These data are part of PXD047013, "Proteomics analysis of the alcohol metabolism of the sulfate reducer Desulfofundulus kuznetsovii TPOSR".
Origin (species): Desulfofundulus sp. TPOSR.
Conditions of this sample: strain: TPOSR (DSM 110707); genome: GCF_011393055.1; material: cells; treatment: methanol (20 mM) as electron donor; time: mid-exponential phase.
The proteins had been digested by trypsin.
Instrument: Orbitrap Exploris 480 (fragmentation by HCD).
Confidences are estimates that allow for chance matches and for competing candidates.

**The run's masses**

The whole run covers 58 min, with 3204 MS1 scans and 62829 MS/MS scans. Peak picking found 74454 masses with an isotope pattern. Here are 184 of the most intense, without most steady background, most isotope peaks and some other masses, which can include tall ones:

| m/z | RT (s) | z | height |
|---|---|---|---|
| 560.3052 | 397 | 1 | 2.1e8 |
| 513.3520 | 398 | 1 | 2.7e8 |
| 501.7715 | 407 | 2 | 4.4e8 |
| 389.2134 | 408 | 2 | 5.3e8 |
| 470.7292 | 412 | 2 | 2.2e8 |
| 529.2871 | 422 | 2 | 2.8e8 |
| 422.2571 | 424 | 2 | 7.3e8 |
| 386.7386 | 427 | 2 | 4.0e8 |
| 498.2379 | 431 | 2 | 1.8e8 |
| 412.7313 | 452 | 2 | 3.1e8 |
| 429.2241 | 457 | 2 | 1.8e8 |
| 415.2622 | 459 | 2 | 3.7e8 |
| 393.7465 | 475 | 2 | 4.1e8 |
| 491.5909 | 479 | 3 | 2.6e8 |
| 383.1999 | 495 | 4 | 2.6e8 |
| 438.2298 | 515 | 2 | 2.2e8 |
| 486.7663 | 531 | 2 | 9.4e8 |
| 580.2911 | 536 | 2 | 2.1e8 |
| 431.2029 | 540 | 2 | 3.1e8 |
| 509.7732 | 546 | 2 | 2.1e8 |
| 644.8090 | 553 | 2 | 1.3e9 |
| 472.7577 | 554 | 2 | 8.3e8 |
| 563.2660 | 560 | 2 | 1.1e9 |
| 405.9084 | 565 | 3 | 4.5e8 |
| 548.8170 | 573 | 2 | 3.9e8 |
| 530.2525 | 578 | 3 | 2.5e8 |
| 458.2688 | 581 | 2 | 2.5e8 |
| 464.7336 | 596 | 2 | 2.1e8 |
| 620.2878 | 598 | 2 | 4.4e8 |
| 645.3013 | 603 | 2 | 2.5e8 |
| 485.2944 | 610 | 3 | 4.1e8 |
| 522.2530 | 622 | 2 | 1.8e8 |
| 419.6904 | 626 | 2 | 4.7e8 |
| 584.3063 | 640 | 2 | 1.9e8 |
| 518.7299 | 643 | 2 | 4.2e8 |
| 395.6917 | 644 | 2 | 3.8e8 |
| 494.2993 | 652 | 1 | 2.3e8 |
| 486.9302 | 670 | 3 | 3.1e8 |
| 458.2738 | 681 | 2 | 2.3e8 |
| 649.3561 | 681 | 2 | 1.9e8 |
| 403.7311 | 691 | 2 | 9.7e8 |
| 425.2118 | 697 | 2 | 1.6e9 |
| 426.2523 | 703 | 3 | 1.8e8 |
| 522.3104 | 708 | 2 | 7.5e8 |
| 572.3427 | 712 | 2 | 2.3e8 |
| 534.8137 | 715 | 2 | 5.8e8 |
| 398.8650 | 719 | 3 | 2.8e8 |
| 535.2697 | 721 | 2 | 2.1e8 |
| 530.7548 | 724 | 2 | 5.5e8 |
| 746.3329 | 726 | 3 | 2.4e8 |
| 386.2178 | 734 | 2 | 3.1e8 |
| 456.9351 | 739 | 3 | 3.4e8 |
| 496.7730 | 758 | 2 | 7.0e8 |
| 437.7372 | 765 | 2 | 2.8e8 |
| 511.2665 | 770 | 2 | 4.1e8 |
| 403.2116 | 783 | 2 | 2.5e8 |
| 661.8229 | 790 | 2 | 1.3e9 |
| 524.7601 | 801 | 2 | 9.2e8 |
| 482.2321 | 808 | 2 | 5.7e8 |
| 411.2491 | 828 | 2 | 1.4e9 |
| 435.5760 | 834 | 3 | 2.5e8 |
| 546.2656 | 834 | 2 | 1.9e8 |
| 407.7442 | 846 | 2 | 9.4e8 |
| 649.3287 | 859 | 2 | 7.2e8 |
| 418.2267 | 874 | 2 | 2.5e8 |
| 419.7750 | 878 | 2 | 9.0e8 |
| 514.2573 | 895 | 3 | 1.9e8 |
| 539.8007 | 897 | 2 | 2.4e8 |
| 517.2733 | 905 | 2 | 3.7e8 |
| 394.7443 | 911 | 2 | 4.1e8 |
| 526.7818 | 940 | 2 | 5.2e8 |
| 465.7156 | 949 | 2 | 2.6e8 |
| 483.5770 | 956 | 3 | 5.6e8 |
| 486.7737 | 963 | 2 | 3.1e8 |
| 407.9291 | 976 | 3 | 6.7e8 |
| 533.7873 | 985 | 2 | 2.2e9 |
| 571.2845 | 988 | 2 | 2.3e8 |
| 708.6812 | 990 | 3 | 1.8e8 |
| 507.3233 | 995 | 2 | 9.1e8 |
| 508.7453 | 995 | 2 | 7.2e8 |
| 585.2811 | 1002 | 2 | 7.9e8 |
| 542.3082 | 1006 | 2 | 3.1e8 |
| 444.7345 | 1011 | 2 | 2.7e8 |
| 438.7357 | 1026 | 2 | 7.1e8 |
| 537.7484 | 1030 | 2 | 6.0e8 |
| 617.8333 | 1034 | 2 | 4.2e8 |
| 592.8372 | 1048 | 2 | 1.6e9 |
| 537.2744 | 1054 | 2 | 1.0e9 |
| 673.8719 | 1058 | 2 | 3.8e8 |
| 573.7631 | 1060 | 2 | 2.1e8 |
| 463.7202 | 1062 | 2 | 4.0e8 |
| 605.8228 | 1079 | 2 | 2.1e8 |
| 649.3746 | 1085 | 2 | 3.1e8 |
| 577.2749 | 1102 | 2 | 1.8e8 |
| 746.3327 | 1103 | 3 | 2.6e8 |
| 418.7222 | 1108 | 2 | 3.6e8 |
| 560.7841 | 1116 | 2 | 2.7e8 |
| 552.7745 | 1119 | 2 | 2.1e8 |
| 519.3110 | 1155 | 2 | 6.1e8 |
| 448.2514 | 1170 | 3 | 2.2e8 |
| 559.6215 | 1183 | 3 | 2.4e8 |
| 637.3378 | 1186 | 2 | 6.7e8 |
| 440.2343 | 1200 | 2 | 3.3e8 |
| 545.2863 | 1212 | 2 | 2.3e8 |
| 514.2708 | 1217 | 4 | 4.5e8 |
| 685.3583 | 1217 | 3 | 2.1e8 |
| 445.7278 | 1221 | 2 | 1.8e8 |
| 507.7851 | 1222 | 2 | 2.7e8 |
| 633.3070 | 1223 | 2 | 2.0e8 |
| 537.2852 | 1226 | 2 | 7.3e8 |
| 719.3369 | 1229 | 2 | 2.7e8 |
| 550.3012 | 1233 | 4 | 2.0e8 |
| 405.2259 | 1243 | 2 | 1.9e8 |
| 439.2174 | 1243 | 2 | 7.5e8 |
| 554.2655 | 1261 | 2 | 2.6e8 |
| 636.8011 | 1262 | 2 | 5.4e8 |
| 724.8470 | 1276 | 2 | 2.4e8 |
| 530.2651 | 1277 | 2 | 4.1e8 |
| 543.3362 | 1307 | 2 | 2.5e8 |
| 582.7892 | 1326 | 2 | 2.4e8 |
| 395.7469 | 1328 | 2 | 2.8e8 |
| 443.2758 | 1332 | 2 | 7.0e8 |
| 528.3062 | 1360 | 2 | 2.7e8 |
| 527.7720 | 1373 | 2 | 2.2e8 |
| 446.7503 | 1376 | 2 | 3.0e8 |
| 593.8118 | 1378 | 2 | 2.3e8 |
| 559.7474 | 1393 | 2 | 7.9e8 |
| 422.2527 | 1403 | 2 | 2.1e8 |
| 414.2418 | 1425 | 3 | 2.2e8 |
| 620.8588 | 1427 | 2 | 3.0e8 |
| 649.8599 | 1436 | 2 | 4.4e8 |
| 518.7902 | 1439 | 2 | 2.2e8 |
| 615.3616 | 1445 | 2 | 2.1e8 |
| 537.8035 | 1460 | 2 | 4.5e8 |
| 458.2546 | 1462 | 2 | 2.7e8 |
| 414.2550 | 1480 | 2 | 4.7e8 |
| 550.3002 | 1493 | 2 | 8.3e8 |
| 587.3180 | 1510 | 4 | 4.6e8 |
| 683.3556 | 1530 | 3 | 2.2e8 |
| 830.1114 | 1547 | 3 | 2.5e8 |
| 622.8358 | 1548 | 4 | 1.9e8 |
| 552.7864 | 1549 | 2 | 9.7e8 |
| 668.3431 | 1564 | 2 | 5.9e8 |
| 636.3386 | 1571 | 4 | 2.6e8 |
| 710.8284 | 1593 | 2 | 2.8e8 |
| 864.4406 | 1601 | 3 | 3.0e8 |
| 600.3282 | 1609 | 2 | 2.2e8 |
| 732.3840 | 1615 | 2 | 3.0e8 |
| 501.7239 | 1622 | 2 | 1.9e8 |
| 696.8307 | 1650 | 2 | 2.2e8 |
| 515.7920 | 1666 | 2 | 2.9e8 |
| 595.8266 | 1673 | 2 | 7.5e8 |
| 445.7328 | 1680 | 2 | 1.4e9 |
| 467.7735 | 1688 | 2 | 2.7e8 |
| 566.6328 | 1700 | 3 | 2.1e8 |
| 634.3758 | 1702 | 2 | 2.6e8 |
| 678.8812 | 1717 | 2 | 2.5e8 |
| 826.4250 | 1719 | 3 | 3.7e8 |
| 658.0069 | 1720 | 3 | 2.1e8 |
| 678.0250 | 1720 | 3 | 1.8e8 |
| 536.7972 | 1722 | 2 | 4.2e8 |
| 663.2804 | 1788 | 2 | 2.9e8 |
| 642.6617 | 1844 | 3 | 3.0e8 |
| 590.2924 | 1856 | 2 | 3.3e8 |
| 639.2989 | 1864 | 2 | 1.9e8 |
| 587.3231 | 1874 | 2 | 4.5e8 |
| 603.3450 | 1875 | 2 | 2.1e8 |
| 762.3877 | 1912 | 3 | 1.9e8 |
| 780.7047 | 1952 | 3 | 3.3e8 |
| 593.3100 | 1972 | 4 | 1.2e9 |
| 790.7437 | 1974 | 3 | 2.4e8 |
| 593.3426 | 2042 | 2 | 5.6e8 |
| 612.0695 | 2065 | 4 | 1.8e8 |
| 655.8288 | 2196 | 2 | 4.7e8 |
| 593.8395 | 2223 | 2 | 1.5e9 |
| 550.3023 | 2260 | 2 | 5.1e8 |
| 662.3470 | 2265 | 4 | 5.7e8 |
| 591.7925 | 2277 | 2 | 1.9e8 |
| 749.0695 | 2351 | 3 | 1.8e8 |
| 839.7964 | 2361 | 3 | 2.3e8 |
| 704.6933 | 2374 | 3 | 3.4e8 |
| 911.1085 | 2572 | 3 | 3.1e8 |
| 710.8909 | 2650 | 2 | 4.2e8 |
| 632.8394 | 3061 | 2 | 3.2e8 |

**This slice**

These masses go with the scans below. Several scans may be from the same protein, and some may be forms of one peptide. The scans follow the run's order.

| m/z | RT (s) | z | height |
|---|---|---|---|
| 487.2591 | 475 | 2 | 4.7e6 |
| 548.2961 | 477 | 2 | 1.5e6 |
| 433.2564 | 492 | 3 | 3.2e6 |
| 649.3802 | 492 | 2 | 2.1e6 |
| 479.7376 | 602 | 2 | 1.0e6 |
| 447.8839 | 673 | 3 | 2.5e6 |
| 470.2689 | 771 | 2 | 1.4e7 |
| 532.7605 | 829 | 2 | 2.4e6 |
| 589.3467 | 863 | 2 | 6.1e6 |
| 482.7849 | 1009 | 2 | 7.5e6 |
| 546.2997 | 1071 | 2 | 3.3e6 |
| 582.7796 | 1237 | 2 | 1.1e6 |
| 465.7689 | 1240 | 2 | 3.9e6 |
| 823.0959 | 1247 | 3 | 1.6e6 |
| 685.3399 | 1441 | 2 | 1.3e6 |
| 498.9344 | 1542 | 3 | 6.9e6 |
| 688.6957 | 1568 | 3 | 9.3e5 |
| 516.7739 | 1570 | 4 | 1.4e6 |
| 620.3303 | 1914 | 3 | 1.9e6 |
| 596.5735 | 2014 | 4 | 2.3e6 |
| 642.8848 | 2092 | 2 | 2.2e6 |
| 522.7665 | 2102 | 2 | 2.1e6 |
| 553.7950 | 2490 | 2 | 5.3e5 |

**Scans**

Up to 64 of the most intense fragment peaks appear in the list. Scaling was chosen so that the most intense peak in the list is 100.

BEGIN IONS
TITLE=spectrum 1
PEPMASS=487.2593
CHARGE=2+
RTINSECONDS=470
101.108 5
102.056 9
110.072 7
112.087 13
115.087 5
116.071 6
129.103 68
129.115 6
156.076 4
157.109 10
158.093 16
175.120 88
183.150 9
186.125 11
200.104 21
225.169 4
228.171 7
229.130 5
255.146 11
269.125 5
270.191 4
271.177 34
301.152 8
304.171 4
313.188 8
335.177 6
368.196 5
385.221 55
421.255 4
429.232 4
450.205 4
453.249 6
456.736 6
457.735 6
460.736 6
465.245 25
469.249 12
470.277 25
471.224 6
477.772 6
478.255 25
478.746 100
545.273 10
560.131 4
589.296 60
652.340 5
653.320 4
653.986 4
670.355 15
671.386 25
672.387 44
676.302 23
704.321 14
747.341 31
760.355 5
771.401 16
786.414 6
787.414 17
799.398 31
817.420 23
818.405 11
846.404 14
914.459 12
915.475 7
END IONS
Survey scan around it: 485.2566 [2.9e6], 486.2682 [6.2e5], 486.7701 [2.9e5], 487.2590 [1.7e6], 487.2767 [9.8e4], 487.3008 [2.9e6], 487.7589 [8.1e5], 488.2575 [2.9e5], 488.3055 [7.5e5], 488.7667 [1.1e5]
Peak labels: 478.75 precursor-NH3(2+) | 175.12 y1 | 589.30 y5 | 385.22 b3 | 799.40 b7 | 478.26 precursor-H2O(2+) | 771.40 a7 | 158.09 y1-NH3 | 670.36 b6 | 704.32 y6 | 112.09 immonium R-NH3 | 157.11 y1-H2O | 102.06 immonium E | 471.22 y4-NH3 | 129.12 a1 | 652.34 b6-H2O | 368.20 b3-NH3 | 270.19 b2
Match: RLDTPSER - confident
From: Nicotinate phosphoribosyltransferase (SAMN02745219_02873, A0A1M6KG07, Desulfofundulus thermosubterraneus)

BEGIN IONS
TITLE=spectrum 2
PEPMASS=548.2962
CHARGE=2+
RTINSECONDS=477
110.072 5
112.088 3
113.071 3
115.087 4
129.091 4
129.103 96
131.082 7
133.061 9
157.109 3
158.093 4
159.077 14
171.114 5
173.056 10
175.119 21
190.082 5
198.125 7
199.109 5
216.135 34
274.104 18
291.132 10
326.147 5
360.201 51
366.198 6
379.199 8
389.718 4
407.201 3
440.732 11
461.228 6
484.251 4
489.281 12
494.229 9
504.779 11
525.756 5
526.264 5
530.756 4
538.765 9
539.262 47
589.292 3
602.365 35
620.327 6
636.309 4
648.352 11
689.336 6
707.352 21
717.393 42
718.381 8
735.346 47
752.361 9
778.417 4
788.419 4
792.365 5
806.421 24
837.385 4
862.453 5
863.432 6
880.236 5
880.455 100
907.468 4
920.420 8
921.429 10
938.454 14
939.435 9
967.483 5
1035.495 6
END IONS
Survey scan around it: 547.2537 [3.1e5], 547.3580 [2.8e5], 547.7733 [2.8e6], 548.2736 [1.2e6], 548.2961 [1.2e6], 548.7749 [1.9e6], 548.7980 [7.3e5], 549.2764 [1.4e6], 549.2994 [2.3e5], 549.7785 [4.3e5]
Peak labels: 880.46 y7 | 129.10 y1-H2O | 717.39 y6 | 602.37 y5 | 216.14 b2 | 489.28 y4 | 440.73 y7(2+) | 504.78 y8(2+) | 494.23 b4 | 379.20 b3 | 198.13 b2-H2O | 863.43 y7-NH3 | 862.45 y7-H2O | 199.11 b2-NH3 | 112.09 immonium R-NH3
Match: SKYDLGREK - confident
From: Valine--tRNA ligase (valS, A0A1M6FKP0, Desulfofundulus thermosubterraneus)

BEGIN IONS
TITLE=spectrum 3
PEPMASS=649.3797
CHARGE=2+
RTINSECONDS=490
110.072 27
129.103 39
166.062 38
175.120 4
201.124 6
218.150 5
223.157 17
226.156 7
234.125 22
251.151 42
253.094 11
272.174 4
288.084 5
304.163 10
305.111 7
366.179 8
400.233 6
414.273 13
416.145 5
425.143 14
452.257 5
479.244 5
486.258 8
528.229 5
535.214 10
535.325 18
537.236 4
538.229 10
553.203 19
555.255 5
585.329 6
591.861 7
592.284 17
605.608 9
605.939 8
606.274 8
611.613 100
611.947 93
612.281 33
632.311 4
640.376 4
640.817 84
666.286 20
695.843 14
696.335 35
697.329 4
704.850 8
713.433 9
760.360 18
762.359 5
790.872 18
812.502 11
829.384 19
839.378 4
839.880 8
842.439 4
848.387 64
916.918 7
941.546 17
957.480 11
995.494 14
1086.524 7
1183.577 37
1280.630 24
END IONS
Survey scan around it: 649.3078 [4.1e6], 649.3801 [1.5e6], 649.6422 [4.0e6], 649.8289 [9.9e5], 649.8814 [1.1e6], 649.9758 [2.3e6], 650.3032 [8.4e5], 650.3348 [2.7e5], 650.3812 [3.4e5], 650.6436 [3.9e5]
Peak labels: 129.10 y1-H2O | 535.33 y10(2+) | 941.55 y9 | 414.27 y4 | 812.50 y8 | 713.43 y7 | 486.26 b4 | 591.86 y11(2+) | 201.12 a2 | 585.33 b5 | 218.15 y2 | 640.38 precursor-H2O(2+)
Match: DLKEVNGKPVAK - probable
From: Nicotinate phosphoribosyltransferase (SAMN02745219_02873, A0A1M6KG07, Desulfofundulus thermosubterraneus)

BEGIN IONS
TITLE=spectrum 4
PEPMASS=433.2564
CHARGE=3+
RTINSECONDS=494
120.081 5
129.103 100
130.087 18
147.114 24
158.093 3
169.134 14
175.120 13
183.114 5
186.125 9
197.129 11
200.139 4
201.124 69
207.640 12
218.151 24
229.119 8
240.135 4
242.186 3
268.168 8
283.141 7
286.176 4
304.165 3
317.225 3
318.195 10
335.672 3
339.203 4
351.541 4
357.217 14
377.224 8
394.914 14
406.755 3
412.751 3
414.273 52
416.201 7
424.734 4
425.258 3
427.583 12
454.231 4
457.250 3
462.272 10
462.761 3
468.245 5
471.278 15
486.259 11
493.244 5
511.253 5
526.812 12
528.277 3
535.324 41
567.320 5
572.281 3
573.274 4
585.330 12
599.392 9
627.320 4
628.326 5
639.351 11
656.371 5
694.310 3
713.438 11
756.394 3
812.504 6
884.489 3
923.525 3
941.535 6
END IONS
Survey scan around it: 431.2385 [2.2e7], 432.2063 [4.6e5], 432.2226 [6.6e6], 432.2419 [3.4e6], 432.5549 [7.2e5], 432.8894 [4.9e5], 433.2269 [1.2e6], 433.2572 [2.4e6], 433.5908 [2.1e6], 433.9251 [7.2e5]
The same neutral mass as scan 3, at another charge and at about the same time. Recurring here: that scan's b4, b5, y2, y4, y7, y8 and y10(2+).
Peak labels: 129.10 y1-H2O | 201.12 a2 | 414.27 y4 | 535.32 y10(2+) | 147.11 y1 | 218.15 y2 | 130.09 y1-NH3 | 471.28 y9(2+) | 357.22 b3 | 394.91 y11(3+) | 169.13 int. PV-CO | 585.33 b5 | 427.58 precursor-NH3(3+) | 526.81 y10-NH3(2+) | 207.64 y4(2+) | 486.26 b4 | 713.44 y7 | 197.13 int. PV | 462.27 y9-H2O(2+) | 599.39 y6 | 186.13 int. GK | 268.17 int. PVA | 229.12 b2 | 812.50 y8 | 468.25 b4-H2O | 567.32 b5-H2O | 200.14 y2-H2O | 339.20 b3-H2O | 462.76 y9-NH3(2+) | 406.76 y8(2+) | 756.39 b7 | 884.49 b8 | 242.19 int. LK
Match: DLKEVNGKPVAK - confident
From: Nicotinate phosphoribosyltransferase (SAMN02745219_02873, A0A1M6KG07, Desulfofundulus thermosubterraneus)

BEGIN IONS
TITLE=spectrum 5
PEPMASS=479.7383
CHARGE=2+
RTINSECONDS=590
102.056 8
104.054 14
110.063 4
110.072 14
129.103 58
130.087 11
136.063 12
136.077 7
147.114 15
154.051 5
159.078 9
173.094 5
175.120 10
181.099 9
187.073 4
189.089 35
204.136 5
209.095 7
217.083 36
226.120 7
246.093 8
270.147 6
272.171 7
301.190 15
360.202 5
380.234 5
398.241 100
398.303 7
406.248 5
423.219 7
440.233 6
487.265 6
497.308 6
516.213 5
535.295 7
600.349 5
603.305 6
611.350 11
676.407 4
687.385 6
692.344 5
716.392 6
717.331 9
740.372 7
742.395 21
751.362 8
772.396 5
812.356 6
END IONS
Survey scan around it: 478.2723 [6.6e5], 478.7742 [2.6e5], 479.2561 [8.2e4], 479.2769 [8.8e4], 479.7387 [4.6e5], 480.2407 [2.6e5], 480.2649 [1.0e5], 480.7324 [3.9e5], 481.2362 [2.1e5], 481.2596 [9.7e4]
Peak labels: 398.24 y4 | 129.10 y1-H2O | 217.08 b2 | 189.09 a2 | 742.40 y7 | 301.19 y3 | 147.11 y1 | 104.05 immonium M | 130.09 y1-NH3 | 611.35 y6 | 246.09 int. MN | 102.06 immonium E | 497.31 y5 | 812.36 b8 | 380.23 y4-H2O | 204.14 y2
Match: SEMNVPPGK - confident
From: Valine--tRNA ligase (valS, A0A1M6FKP0, Desulfofundulus thermosubterraneus)

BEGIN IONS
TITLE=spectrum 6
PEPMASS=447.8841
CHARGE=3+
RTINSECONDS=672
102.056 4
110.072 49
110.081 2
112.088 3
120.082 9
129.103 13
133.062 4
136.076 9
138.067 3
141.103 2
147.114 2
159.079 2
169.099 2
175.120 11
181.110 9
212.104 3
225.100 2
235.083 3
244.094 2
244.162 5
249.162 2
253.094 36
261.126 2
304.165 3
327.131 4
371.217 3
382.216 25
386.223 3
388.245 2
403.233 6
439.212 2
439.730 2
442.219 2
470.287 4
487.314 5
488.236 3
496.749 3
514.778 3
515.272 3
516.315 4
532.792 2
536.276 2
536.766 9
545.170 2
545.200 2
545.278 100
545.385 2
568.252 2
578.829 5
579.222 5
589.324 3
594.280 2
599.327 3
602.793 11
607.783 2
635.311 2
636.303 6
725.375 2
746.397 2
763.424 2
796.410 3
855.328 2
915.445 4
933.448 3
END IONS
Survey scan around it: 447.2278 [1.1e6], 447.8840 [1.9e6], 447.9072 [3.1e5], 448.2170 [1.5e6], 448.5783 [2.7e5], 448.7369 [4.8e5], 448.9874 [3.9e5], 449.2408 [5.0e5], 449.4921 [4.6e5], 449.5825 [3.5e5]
Peak labels: 545.28 y9(2+) | 110.07 immonium H | 253.09 b2 | 382.22 y6(2+) | 602.79 y10(2+) | 175.12 y1 | 120.08 immonium F | 536.77 y9-NH3(2+) | 579.22 b5 | 244.16 y4(2+) | 487.31 y4 | 102.06 immonium E | 470.29 y4-NH3 | 327.13 int. DPN | 599.33 y5-NH3 | 371.22 y3-NH3 | 496.75 y8(2+) | 112.09 immonium R-NH3 | 235.08 b2-H2O | 212.10 int. PN | 488.24 y8-NH3(2+) | 439.73 y7(2+) | 594.28 y10-NH3(2+) | 536.28 y9-H2O(2+) | 855.33 b7 | 225.10 a2 | 746.40 y6-NH3 | 388.25 y3 | 763.42 y6
Match: HDPNDFEVGRR - confident
From: Valine--tRNA ligase (valS, A0A1M6FKP0, Desulfofundulus thermosubterraneus)

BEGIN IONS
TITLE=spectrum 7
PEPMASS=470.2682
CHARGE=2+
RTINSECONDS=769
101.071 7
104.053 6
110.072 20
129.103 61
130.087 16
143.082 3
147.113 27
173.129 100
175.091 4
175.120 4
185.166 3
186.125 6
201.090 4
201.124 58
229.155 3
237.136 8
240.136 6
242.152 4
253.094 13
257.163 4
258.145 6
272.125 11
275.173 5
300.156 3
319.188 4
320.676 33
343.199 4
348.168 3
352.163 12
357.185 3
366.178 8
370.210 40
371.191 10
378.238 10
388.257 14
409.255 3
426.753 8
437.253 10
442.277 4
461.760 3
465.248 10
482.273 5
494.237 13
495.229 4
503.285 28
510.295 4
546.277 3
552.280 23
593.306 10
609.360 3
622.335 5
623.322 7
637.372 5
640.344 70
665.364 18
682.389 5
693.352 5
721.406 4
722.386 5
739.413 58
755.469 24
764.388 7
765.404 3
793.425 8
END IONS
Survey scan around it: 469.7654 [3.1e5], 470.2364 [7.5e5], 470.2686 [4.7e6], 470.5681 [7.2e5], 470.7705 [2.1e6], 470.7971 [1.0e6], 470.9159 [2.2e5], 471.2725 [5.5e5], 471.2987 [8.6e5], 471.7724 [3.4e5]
Peak labels: 173.13 a2 | 640.34 y5 | 129.10 y1-H2O | 739.41 y6 | 201.12 b2 | 370.21 y6(2+) | 320.68 y5(2+) | 503.29 y4 | 147.11 y1 | 552.28 b5 | 110.07 immonium H | 665.36 b6 | 130.09 y1-NH3 | 388.26 y3 | 494.24 int. HDLQ | 253.09 int. HD | 352.16 int. VHD | 437.25 b4 | 465.25 int. LVHD | 366.18 int. HDL | 793.43 b7 | 237.14 int. VH | 426.75 y7(2+) | 101.07 immonium Q | 623.32 y5-NH3 | 258.15 y2-NH3 | 622.34 y5-H2O | 722.39 y6-NH3 | 275.17 y2 | 637.37 a6 | 242.15 int. LQ | 257.16 y2-H2O | 721.41 y6-H2O | 461.76 precursor-NH3(2+) | 409.26 a4
Match: SLVHDLQK - confident
From: Acetoin utilization protein AcuB (SAMN02745219_02864, A0A1M6KF41, Desulfofundulus thermosubterraneus)

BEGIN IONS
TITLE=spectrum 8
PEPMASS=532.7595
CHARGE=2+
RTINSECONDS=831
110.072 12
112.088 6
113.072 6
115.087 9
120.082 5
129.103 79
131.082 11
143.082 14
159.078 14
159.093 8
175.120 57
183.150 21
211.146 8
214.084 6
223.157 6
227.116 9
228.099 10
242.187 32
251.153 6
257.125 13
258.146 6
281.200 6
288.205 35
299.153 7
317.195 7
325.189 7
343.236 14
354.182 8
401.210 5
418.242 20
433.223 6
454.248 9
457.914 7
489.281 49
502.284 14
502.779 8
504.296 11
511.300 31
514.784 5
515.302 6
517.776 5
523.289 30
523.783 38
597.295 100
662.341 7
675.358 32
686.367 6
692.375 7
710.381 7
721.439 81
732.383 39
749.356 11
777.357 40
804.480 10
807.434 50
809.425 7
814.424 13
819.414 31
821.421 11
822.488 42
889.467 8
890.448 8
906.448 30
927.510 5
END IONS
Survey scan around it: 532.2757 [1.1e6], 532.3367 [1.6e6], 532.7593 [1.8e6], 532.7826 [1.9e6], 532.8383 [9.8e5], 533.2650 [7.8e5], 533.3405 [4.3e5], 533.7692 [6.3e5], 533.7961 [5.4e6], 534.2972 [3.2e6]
Peak labels: 175.12 y1 | 489.28 y5 | 732.38 y7 | 675.36 y6 | 819.41 y8 | 906.45 y9 | 418.24 y4 | 159.08 b2 | 131.08 a2 | 228.10 b3-H2O | 159.09 immonium W | 317.20 y3 | 112.09 immonium R-NH3
Match: ASSSGWATAAR - probable
From: Nicotinate phosphoribosyltransferase (SAMN02745219_02873, A0A1M6KG07, Desulfofundulus thermosubterraneus)

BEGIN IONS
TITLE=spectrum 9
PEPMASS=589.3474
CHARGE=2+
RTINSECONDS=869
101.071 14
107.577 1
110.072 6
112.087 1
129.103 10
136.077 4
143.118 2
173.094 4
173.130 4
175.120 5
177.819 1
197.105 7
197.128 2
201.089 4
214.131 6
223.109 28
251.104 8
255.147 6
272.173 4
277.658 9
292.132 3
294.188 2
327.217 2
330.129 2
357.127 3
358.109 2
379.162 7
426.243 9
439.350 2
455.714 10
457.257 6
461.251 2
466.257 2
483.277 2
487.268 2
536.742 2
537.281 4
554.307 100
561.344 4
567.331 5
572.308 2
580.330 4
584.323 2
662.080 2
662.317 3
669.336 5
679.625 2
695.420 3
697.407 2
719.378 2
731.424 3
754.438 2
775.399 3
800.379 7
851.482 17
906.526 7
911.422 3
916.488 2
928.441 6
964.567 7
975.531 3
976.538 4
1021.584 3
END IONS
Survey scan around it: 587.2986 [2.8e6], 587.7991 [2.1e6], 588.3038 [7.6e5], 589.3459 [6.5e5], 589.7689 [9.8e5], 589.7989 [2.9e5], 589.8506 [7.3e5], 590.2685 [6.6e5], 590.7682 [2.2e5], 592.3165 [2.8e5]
Peak labels: 851.48 y8 | 426.24 y8(2+) | 906.53 b9 | 964.57 y9 | 197.11 b2-NH3 | 255.15 y2-NH3 | 214.13 b2 | 175.12 y1 | 272.17 y2 | 695.42 b7 | 754.44 y7 | 327.22 b3 | 584.32 y5 | 483.28 y4 | 697.41 y6 | 112.09 immonium R-NH3
Match: GRIPGITPNPR - confident
From: Nicotinate phosphoribosyltransferase (SAMN02745219_02873, A0A1M6KG07, Desulfofundulus thermosubterraneus)
Probable co-eluting peptide: SYQMDPPNAR (2+, m/z 589.77): 251.10 b2 | 379.16 b3 | 457.26 y4 | 554.31 y5 | 669.34 y6 | 800.38 y7 | 928.44 y8

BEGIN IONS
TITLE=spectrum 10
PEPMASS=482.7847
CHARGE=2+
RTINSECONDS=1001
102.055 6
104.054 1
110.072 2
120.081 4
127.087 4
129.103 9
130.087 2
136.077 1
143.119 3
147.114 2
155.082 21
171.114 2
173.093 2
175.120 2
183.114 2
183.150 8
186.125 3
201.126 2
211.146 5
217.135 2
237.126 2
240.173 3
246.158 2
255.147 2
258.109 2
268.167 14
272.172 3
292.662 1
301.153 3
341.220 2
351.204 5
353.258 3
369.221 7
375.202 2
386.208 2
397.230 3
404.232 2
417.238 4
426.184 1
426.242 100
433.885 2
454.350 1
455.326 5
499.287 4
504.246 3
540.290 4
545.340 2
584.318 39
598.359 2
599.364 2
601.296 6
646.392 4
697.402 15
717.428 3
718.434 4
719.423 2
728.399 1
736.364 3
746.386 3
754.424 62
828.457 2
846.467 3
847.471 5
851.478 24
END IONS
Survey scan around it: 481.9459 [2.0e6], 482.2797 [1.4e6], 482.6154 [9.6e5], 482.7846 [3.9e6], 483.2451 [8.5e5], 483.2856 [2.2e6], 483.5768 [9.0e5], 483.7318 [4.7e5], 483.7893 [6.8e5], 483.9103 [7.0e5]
Relative to scan 9, this peptide measures about 213.13 Da lighter. Recurring here: scan 9's y1, y2, y5, y6, y7, y8 and y8(2+).
Peak labels: 426.24 y8(2+) | 754.42 y7 | 584.32 y5 | 851.48 y8 | 155.08 int. PG | 697.40 y6 | 268.17 b3 | 183.15 a2 | 211.15 b2 | 417.24 y8-H2O(2+) | 127.09 int. PG-CO | 272.17 y2 | 143.12 int. GI-CO | 240.17 a3 | 175.12 y1 | 255.15 y2-NH3 | 171.11 int. GI | 292.66 y5(2+)
Match: IPGITPNPR - confident
From: Nicotinate phosphoribosyltransferase (SAMN02745219_02873, A0A1M6KG07, Desulfofundulus thermosubterraneus)

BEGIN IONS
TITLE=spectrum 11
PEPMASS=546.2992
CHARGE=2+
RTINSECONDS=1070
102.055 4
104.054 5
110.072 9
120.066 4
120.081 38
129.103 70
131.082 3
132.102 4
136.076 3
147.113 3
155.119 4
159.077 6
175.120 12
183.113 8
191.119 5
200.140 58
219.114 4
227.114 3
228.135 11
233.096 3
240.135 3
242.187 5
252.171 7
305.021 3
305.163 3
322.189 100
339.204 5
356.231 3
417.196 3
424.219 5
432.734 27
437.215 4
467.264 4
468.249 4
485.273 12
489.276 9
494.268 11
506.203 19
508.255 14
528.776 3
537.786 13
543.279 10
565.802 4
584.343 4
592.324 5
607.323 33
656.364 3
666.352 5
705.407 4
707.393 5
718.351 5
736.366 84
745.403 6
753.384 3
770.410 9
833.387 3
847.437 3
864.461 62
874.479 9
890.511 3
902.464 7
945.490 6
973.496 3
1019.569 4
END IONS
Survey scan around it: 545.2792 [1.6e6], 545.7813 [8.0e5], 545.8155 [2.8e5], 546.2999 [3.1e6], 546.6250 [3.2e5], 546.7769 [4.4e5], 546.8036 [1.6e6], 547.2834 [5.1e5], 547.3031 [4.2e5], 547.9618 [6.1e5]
Peak labels: 322.19 y2 | 736.37 y6 | 864.46 y7 | 200.14 a2 | 120.08 immonium F | 607.32 y5 | 432.73 y7(2+) | 508.26 y4 | 537.79 precursor-NH3(2+) | 485.27 b4 | 175.12 y1 | 228.14 b2 | 770.41 b7 | 489.28 y8(2+) | 339.20 b3-NH3 | 424.22 y7-NH3(2+) | 718.35 y6-H2O | 242.19 int. LK | 467.26 b4-H2O | 437.22 y3 | 468.25 b4-NH3 | 584.34 b5 | 102.06 immonium E | 305.16 y2-NH3 | 753.38 b7-NH3 | 847.44 y7-NH3 | 356.23 b3
Match: NLKEVADFR - confident
From: Nicotinate phosphoribosyltransferase (SAMN02745219_02873, A0A1M6KG07, Desulfofundulus thermosubterraneus)

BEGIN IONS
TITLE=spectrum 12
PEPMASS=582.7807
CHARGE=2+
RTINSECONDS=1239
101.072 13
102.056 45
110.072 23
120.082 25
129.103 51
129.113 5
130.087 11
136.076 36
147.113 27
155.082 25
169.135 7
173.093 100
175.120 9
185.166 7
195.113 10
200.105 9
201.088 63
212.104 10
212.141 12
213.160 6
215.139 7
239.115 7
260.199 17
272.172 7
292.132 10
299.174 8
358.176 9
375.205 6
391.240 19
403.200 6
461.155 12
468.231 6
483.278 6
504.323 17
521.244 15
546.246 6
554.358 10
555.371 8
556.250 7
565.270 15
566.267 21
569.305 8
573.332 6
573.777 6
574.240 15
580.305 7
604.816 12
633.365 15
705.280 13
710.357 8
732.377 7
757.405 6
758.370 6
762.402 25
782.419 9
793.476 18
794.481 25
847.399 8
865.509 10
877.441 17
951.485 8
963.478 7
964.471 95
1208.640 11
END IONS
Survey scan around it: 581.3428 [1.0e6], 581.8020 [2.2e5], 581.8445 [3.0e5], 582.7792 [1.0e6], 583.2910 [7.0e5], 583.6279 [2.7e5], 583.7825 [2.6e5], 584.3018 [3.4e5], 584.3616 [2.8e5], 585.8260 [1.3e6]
Peak labels: 173.09 a2 | 964.47 y8 | 201.09 b2 | 129.10 y1-H2O | 102.06 immonium E | 147.11 y1 | 762.40 y6 | 391.24 y3 | 504.32 y4 | 877.44 y7 | 260.20 y2 | 633.37 y5 | 461.16 int. ESDE | 130.09 y1-NH3 | 573.78 precursor-H2O(2+)
Match: AESDEELMIK - confident
From: Elongation factor G (fusA, A0A1M6LYS9, Desulfofundulus thermosubterraneus)

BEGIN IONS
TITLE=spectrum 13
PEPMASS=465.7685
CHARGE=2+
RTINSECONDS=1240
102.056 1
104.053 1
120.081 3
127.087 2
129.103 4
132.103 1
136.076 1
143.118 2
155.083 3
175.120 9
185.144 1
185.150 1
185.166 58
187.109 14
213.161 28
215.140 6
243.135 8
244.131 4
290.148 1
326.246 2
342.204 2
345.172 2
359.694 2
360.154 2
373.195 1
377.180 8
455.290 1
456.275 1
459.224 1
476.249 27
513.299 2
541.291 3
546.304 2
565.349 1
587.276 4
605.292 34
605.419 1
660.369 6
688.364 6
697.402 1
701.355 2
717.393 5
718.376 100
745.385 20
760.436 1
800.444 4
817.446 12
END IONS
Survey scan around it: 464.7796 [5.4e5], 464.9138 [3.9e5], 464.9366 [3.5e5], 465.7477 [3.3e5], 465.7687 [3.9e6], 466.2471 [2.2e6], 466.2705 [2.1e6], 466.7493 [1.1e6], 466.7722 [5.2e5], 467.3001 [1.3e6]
Peak labels: 718.38 y6 | 185.17 a2 | 605.29 y5 | 213.16 b2 | 476.25 y4 | 187.11 int. VS | 817.45 y7 | 175.12 y1 | 243.14 int. LE | 377.18 y3 | 215.14 int. LE-CO | 587.28 y5-H2O | 701.36 y6-NH3 | 326.25 b3 | 360.15 y3-NH3 | 342.20 int. VLE | 359.69 y6(2+) | 459.22 y4-NH3 | 290.15 y2 | 455.29 b4 | 102.06 immonium E
Match: LVLEVSDR - confident
From: Acetoin utilization protein AcuB (SAMN02745219_02864, A0A1M6KF41, Desulfofundulus thermosubterraneus)

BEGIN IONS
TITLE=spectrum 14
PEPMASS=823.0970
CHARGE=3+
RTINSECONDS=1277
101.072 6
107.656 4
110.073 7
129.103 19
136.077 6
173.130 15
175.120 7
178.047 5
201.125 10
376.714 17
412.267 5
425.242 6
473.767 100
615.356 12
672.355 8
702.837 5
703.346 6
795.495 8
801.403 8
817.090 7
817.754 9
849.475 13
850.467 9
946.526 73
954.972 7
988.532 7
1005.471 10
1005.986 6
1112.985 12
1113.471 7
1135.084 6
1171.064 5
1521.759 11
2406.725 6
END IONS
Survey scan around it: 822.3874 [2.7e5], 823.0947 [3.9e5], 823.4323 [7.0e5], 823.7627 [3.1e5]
Peak labels: 473.77 y9(2+) | 946.53 y9 | 376.71 y7(2+) | 173.13 a2 | 849.48 y8 | 615.36 y6 | 1521.76 b13 | 201.13 b2 | 801.40 b7 | 672.36 b6 | 175.12 y1 | 110.07 immonium H | 817.09 precursor-H2O(3+) | 425.24 y8(2+) | 101.07 immonium Q | 136.08 immonium Y | 702.84 b12-H2O(2+)
Match: SLDDKIEKDYQSVPPHGGNLVR - probable
From: threonine-phosphate decarboxylase (SAMN02745219_00364, A0A1M6BB02, Desulfofundulus thermosubterraneus)

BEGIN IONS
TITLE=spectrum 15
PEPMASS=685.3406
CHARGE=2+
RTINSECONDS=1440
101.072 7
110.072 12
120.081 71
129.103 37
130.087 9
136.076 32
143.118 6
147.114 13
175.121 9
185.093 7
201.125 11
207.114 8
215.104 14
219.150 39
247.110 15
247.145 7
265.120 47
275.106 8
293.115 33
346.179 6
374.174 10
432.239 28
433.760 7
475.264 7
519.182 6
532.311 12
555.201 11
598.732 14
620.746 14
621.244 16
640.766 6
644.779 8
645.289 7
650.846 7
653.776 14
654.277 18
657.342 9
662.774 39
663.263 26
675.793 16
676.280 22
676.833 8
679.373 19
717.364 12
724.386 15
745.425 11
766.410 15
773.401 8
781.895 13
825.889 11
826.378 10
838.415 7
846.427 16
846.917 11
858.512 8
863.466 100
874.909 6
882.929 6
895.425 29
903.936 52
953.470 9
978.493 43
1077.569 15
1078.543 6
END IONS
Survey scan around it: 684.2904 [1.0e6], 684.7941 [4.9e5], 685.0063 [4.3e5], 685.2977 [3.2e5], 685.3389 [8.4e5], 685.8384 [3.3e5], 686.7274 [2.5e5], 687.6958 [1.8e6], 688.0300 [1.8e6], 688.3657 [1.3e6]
Peak labels: 863.47 y9 | 120.08 immonium F | 265.12 a2 | 978.49 y10 | 129.10 y1-H2O | 293.12 b2 | 136.08 immonium Y | 432.24 y9(2+) | 679.37 y7 | 846.43 y9-NH3 | 766.41 y8 | 1077.57 y11 | 215.10 int. VD | 147.11 y1 | 532.31 y6 | 374.17 b3-H2O | 130.09 y1-NH3 | 676.83 precursor-NH3(2+) | 275.11 b2-H2O | 185.09 int. PS
Match: EYVDPSFGTGAVK - confident
From: Valine--tRNA ligase (valS, A0A1M6FKP0, Desulfofundulus thermosubterraneus)

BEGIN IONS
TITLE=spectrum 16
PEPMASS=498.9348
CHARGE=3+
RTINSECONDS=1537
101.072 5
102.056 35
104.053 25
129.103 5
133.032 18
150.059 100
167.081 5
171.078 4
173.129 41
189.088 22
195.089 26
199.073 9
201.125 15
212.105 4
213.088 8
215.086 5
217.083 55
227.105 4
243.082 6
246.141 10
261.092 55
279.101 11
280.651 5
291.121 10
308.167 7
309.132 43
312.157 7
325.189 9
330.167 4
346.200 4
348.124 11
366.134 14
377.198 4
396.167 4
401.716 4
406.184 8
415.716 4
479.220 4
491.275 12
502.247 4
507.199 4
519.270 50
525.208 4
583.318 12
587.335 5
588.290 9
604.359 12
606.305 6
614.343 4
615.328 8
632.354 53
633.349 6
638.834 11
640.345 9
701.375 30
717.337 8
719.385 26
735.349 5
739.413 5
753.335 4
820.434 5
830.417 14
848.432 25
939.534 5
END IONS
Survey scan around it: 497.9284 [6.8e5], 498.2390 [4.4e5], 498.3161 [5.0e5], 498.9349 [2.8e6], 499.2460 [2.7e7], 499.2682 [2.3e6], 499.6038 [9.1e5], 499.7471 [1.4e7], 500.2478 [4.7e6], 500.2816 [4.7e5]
Peak labels: 173.13 a2 | 102.06 immonium E | 201.13 b2 | 583.32 y10(2+) | 638.83 y11-H2O(2+) | 640.35 y5 | 312.16 b3-H2O | 739.41 y6 | 101.07 immonium Q | 939.53 y8 | 129.10 y1-H2O | 330.17 b3
Match: TVEPESLVHDLQK - likely
From: Acetoin utilization protein AcuB (SAMN02745219_02864, A0A1M6KF41, Desulfofundulus thermosubterraneus), if the peptide is right

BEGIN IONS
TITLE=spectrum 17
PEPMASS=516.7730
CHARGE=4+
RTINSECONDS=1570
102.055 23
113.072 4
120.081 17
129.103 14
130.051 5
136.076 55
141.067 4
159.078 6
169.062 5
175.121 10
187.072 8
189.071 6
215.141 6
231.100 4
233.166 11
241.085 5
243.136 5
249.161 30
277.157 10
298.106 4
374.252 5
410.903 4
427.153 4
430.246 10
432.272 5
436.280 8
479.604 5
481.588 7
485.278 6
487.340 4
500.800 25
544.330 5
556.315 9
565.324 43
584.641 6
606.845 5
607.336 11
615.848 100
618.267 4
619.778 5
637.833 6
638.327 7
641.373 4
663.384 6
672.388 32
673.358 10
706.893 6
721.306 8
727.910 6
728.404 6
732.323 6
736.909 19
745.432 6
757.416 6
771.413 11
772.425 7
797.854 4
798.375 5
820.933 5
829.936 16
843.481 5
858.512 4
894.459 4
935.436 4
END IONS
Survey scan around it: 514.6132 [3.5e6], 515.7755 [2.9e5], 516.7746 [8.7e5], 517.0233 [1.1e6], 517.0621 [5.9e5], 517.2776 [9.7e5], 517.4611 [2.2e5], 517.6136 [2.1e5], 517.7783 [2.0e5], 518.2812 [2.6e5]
Peak labels: 615.85 y10(2+) | 136.08 immonium Y | 565.32 y9(2+) | 672.39 y11(2+) | 249.16 a2 | 500.80 y8(2+) | 102.06 immonium E | 736.91 y12(2+) | 829.94 y14(2+) | 607.34 y10-NH3(2+) | 175.12 y1 | 277.16 b2 | 556.32 y9-H2O(2+) | 436.28 y7(2+) | 721.31 b6 | 187.07 int. EG | 159.08 int. EG-CO | 663.38 y11-H2O(2+) | 728.40 y12-NH3(2+) | 215.14 int. LT | 727.91 y12-H2O(2+) | 606.85 y10-H2O(2+) | 820.93 y14-H2O(2+) | 243.14 int. LE | 169.06 int. EG-H2O | 894.46 y15(2+) | 231.10 int. TE | 935.44 b8 | 410.90 y10(3+)
Match: YLEGEELTEEEIKRGIR - confident
From: Elongation factor G (fusA, A0A1M6LYS9, Desulfofundulus thermosubterraneus)

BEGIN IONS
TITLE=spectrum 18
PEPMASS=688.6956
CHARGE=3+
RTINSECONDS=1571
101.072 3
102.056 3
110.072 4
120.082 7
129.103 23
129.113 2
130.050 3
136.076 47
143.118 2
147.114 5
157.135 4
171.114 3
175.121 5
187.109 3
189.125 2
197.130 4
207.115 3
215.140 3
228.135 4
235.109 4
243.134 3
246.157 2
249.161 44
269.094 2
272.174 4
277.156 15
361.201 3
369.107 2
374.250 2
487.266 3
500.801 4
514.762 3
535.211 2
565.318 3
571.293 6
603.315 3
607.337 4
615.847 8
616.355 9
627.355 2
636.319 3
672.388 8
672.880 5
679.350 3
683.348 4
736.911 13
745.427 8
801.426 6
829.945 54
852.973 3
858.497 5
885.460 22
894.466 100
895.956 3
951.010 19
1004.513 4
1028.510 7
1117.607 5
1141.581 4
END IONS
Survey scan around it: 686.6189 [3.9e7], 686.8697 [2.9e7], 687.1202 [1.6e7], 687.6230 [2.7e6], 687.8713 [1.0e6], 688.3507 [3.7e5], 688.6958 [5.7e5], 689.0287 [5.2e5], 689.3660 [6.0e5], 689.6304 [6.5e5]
The same neutral mass as scan 17, in a different charge state and at about the same time. Shared peaks include scan 17's y1, y8(2+), y9(2+), y10(2+), y11(2+), y12(2+), y14(2+) and y15(2+).
Peak labels: 894.47 y15(2+) | 829.95 y14(2+) | 136.08 immonium Y | 249.16 a2 | 885.46 y15-H2O(2+) | 951.01 y16(2+) | 277.16 b2 | 736.91 y12(2+) | 672.39 y11(2+) | 615.85 y10(2+) | 801.43 y13(2+) | 175.12 y1 | 197.13 int. LT-H2O | 607.34 y10-NH3(2+) | 500.80 y8(2+) | 215.14 int. LT | 565.32 y9(2+) | 102.06 immonium E | 243.13 int. LE | 171.11 int. GI | 143.12 int. GI-CO | 129.11 immonium R
Match: YLEGEELTEEEIKRGIR - confident
From: Elongation factor G (fusA, A0A1M6LYS9, Desulfofundulus thermosubterraneus)

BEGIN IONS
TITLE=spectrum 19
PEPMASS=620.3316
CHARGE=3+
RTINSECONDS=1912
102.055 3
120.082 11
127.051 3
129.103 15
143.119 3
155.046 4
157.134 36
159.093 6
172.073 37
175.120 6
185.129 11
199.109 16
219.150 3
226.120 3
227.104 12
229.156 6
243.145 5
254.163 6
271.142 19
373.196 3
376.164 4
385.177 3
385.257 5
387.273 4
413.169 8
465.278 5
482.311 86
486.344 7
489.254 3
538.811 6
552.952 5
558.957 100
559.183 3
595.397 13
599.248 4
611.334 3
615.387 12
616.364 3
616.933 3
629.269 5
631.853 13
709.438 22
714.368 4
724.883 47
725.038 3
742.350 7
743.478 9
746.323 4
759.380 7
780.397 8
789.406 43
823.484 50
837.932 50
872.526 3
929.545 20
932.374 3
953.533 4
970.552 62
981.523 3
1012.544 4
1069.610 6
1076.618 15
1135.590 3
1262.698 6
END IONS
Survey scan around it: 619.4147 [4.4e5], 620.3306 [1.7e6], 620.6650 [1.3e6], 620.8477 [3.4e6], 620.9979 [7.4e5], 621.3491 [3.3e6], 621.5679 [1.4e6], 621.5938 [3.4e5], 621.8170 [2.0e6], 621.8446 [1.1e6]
Peak labels: 558.96 y14(3+) | 837.93 y14(2+) | 724.88 y12(2+) | 789.41 y13(2+) | 157.13 a2 | 929.55 y8 | 1076.62 y9 | 631.85 y10(2+) | 615.39 y5 | 185.13 b2 | 120.08 immonium F | 743.48 y6 | 413.17 int. PEGE | 780.40 y13-H2O(2+) | 486.34 y4 | 159.09 immonium W | 1262.70 y10 | 175.12 y1 | 538.81 y9(2+) | 465.28 y8(2+) | 746.32 int. PEGEWF | 599.25 int. PEGEW | 387.27 y3 | 102.06 immonium E | 872.53 y7
Match: ALPEGEWFGEKEVVLR - confident
From: Nicotinate phosphoribosyltransferase (SAMN02745219_02873, A0A1M6KG07, Desulfofundulus thermosubterraneus)

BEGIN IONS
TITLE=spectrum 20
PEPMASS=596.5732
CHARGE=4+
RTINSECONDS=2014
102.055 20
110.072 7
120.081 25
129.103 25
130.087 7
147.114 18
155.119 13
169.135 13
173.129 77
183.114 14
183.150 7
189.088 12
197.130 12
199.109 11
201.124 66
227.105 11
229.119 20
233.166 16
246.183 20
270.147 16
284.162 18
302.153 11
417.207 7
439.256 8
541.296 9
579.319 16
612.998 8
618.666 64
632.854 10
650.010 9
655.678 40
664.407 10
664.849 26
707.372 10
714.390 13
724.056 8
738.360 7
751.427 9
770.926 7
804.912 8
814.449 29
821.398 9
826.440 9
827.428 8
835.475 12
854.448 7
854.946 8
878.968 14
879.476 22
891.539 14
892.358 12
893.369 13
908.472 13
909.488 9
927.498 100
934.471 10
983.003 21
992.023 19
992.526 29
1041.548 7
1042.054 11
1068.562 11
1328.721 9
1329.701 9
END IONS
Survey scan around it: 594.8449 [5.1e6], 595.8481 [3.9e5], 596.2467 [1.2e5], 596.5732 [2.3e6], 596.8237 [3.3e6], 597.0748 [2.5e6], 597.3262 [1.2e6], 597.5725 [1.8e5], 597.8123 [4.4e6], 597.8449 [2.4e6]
Peak labels: 927.50 y16(2+) | 173.13 a2 | 201.12 b2 | 618.67 y16(3+) | 814.45 y14(2+) | 992.53 y17(2+) 13C | 664.85 y11(2+) | 129.10 y1-H2O | 120.08 immonium F | 879.48 y15(2+) 13C | 983.00 y17-H2O(2+) | 102.06 immonium E | 246.18 y2 | 229.12 int. VE | 992.02 y17(2+) | 147.11 y1 | 284.16 b3-H2O | 579.32 y5 | 878.97 y15(2+) | 183.11 b2-H2O | 714.39 y12(2+) | 189.09 int. ST | 835.48 y7 | 199.11 int. EP-CO | 1042.05 y18(2+) 13C | 227.11 int. EP | 707.37 y6 | 1328.72 y11 | 130.09 y1-NH3 | 1041.55 y18(2+) | 770.93 y13(2+) | 110.07 immonium H | 738.36 b7-H2O
Match: LSTVEPESLVHDLQKQGFEVK - confident
From: Acetoin utilization protein AcuB (SAMN02745219_02864, A0A1M6KF41, Desulfofundulus thermosubterraneus)

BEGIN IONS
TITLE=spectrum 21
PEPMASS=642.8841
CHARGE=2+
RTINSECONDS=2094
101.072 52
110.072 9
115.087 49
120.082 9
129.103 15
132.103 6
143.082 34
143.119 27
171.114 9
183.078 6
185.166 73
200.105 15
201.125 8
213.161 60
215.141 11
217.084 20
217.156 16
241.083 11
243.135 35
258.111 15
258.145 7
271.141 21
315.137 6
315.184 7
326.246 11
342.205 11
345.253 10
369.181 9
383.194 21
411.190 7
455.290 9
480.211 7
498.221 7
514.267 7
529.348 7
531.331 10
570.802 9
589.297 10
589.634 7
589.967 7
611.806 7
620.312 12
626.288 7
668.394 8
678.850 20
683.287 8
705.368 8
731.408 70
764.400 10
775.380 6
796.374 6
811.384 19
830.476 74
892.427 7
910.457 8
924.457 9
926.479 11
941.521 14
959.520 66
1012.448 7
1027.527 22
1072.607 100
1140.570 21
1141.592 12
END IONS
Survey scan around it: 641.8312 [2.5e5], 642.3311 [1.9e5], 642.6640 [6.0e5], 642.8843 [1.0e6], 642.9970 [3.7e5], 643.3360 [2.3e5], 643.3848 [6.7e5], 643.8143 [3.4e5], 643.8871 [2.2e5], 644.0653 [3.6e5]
Relative to scan 13, this peptide measures about 354.23 Da heavier. The peaks in common include scan 13's b2, b3 and b4. Shifted by that mass: scan 13's y1 to 529.35 (y5 here), y3 to 731.41 (y7 here), y4 to 830.48 (y8 here), y5 to 959.52 (y9 here), y6 to 1072.61 (y10 here).
Peak labels: 1072.61 y10 | 830.48 y8 | 185.17 a2 | 731.41 y7 | 959.52 y9 | 213.16 b2 | 243.14 int. LE | 143.12 int. IG-CO | 342.21 int. VLE | 215.14 int. LE-CO | 326.25 b3 | 455.29 b4 | 171.11 int. IG | 529.35 y5 | 132.10 y1
Match: LVLEVSDRIGAL - confident
From: Acetoin utilization protein AcuB (SAMN02745219_02864, A0A1M6KF41, Desulfofundulus thermosubterraneus)

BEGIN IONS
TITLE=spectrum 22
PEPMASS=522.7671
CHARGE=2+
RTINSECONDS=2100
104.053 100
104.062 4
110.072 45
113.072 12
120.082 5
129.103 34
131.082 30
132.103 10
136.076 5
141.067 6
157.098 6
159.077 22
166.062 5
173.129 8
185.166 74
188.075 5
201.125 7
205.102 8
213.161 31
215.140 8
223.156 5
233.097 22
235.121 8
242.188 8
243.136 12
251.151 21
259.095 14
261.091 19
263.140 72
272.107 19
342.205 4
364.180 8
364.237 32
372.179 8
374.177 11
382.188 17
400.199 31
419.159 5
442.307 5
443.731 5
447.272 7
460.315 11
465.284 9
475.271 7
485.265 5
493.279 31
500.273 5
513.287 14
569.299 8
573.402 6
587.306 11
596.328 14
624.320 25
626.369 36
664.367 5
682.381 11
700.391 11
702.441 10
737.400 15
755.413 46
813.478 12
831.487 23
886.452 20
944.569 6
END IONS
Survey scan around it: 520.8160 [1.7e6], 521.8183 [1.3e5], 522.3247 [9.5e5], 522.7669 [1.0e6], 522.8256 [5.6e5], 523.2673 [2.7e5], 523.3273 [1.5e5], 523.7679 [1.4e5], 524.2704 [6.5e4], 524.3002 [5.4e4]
Peak labels: 104.05 immonium M | 263.14 y2 | 755.41 y6 | 110.07 immonium H | 626.37 y5 | 364.24 int. LLH | 400.20 y3 | 493.28 int. ELLH | 131.08 a2 | 159.08 b2 | 233.10 int. TM | 251.15 int. LH | 886.45 y7 | 261.09 int. ME | 272.11 b3-H2O | 382.19 y3-H2O | 737.40 y6-H2O | 513.29 y4 | 243.14 int. EL | 374.18 int. MEL | 215.14 int. EL-CO | 205.10 int. TM-CO | 235.12 int. HP | 141.07 b2-H2O | 120.08 immonium F | 443.73 y7(2+) | 223.16 int. LH-CO | 419.16 b4
Match: GTMELLHPF - confident
From: Valine--tRNA ligase (valS, A0A1M6FKP0, Desulfofundulus thermosubterraneus)

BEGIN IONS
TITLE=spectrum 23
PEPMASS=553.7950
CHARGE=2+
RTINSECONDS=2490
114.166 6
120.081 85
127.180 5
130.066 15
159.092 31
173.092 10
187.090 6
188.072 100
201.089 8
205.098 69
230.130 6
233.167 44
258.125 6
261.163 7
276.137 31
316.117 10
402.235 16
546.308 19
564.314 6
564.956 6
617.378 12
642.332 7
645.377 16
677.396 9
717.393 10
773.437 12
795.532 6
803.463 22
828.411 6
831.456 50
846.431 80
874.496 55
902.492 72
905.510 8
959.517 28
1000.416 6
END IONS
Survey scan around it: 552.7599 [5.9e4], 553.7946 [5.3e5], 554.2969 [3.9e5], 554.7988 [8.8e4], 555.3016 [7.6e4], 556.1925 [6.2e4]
Peak labels: 120.08 immonium F | 846.43 y6 | 902.49 b7 | 205.10 y1 | 874.50 a7 | 831.46 b6 | 233.17 a2 | 159.09 immonium W | 276.14 y2 | 959.52 y7 | 803.46 a6 | 546.31 b4 | 645.38 b5 | 617.38 a5 | 717.39 y5 | 261.16 b2 | 258.13 y2-H2O
Match: FLERVWAW - confident
From: Valine--tRNA ligase (valS, A0A1M6FKP0, Desulfofundulus thermosubterraneus)

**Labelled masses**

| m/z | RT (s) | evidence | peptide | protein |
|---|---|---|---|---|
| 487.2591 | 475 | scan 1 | RLDTPSER | Nicotinate phosphoribosyltransferase (A0A1M6KG07) |
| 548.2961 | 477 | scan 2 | SKYDLGREK | valS |
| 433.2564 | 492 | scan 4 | DLKEVNGKPVAK | Nicotinate phosphoribosyltransferase (A0A1M6KG07) |
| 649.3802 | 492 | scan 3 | DLKEVNGKPVAK | Nicotinate phosphoribosyltransferase (A0A1M6KG07) |
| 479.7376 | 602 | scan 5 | SEMNVPPGK | valS |
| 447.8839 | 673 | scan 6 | HDPNDFEVGRR | valS |
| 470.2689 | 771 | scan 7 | SLVHDLQK | Acetoin utilization protein AcuB (A0A1M6KF41) |
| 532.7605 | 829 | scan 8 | ASSSGWATAAR | Nicotinate phosphoribosyltransferase (A0A1M6KG07) |
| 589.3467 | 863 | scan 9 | GRIPGITPNPR | Nicotinate phosphoribosyltransferase (A0A1M6KG07) |
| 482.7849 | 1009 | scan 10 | IPGITPNPR | Nicotinate phosphoribosyltransferase (A0A1M6KG07) |
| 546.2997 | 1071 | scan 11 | NLKEVADFR | Nicotinate phosphoribosyltransferase (A0A1M6KG07) |
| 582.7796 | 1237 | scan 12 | AESDEELMIK | fusA |
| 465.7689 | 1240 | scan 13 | LVLEVSDR | Acetoin utilization protein AcuB (A0A1M6KF41) |
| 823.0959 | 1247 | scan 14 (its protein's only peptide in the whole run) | SLDDKIEKDYQSVPPHGGNLVR | threonine-phosphate decarboxylase (A0A1M6BB02) (rests on one peptide) |
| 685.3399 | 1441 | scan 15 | EYVDPSFGTGAVK | valS |
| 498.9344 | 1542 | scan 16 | TVEPESLVHDLQK (uncertain) | Acetoin utilization protein AcuB (A0A1M6KF41), if the peptide is right |
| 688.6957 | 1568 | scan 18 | YLEGEELTEEEIKRGIR | fusA |
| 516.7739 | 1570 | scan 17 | YLEGEELTEEEIKRGIR | fusA |
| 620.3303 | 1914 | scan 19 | ALPEGEWFGEKEVVLR | Nicotinate phosphoribosyltransferase (A0A1M6KG07) |
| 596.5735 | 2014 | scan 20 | LSTVEPESLVHDLQKQGFEVK | Acetoin utilization protein AcuB (A0A1M6KF41) |
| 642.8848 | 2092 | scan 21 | LVLEVSDRIGAL | Acetoin utilization protein AcuB (A0A1M6KF41) |
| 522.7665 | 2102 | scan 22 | GTMELLHPF | valS |
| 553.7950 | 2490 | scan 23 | FLERVWAW | valS |

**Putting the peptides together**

- Scans 1, 3, 4, 8, 9, 10, 11 and 19: 7 peptides of Nicotinate phosphoribosyltransferase (SAMN02745219_02873, A0A1M6KG07, Desulfofundulus thermosubterraneus). These scans cover residues 9-17, 90-105, 125-135, 248-255, 319-330 and 332-342 of its 347 residues.
- Scans 2, 5, 6, 15, 22 and 23: 6 peptides of Valine--tRNA ligase (valS, A0A1M6FKP0, Desulfofundulus thermosubterraneus). These scans cover residues 104-120, 262-274, 279-289, 680-688 and 743-751 of its 881 residues.
- Scans 7, 13, 20 and 21: 4 peptides of Acetoin utilization protein AcuB (SAMN02745219_02864, A0A1M6KF41, Desulfofundulus thermosubterraneus). These scans cover residues 143-154 and 187-207 of its 210 residues. Scan 16 may belong here too.
- Scans 12, 17 and 18: 2 peptides of Elongation factor G (fusA, A0A1M6LYS9, Desulfofundulus thermosubterraneus). These scans cover residues 219-245 of its 691 residues.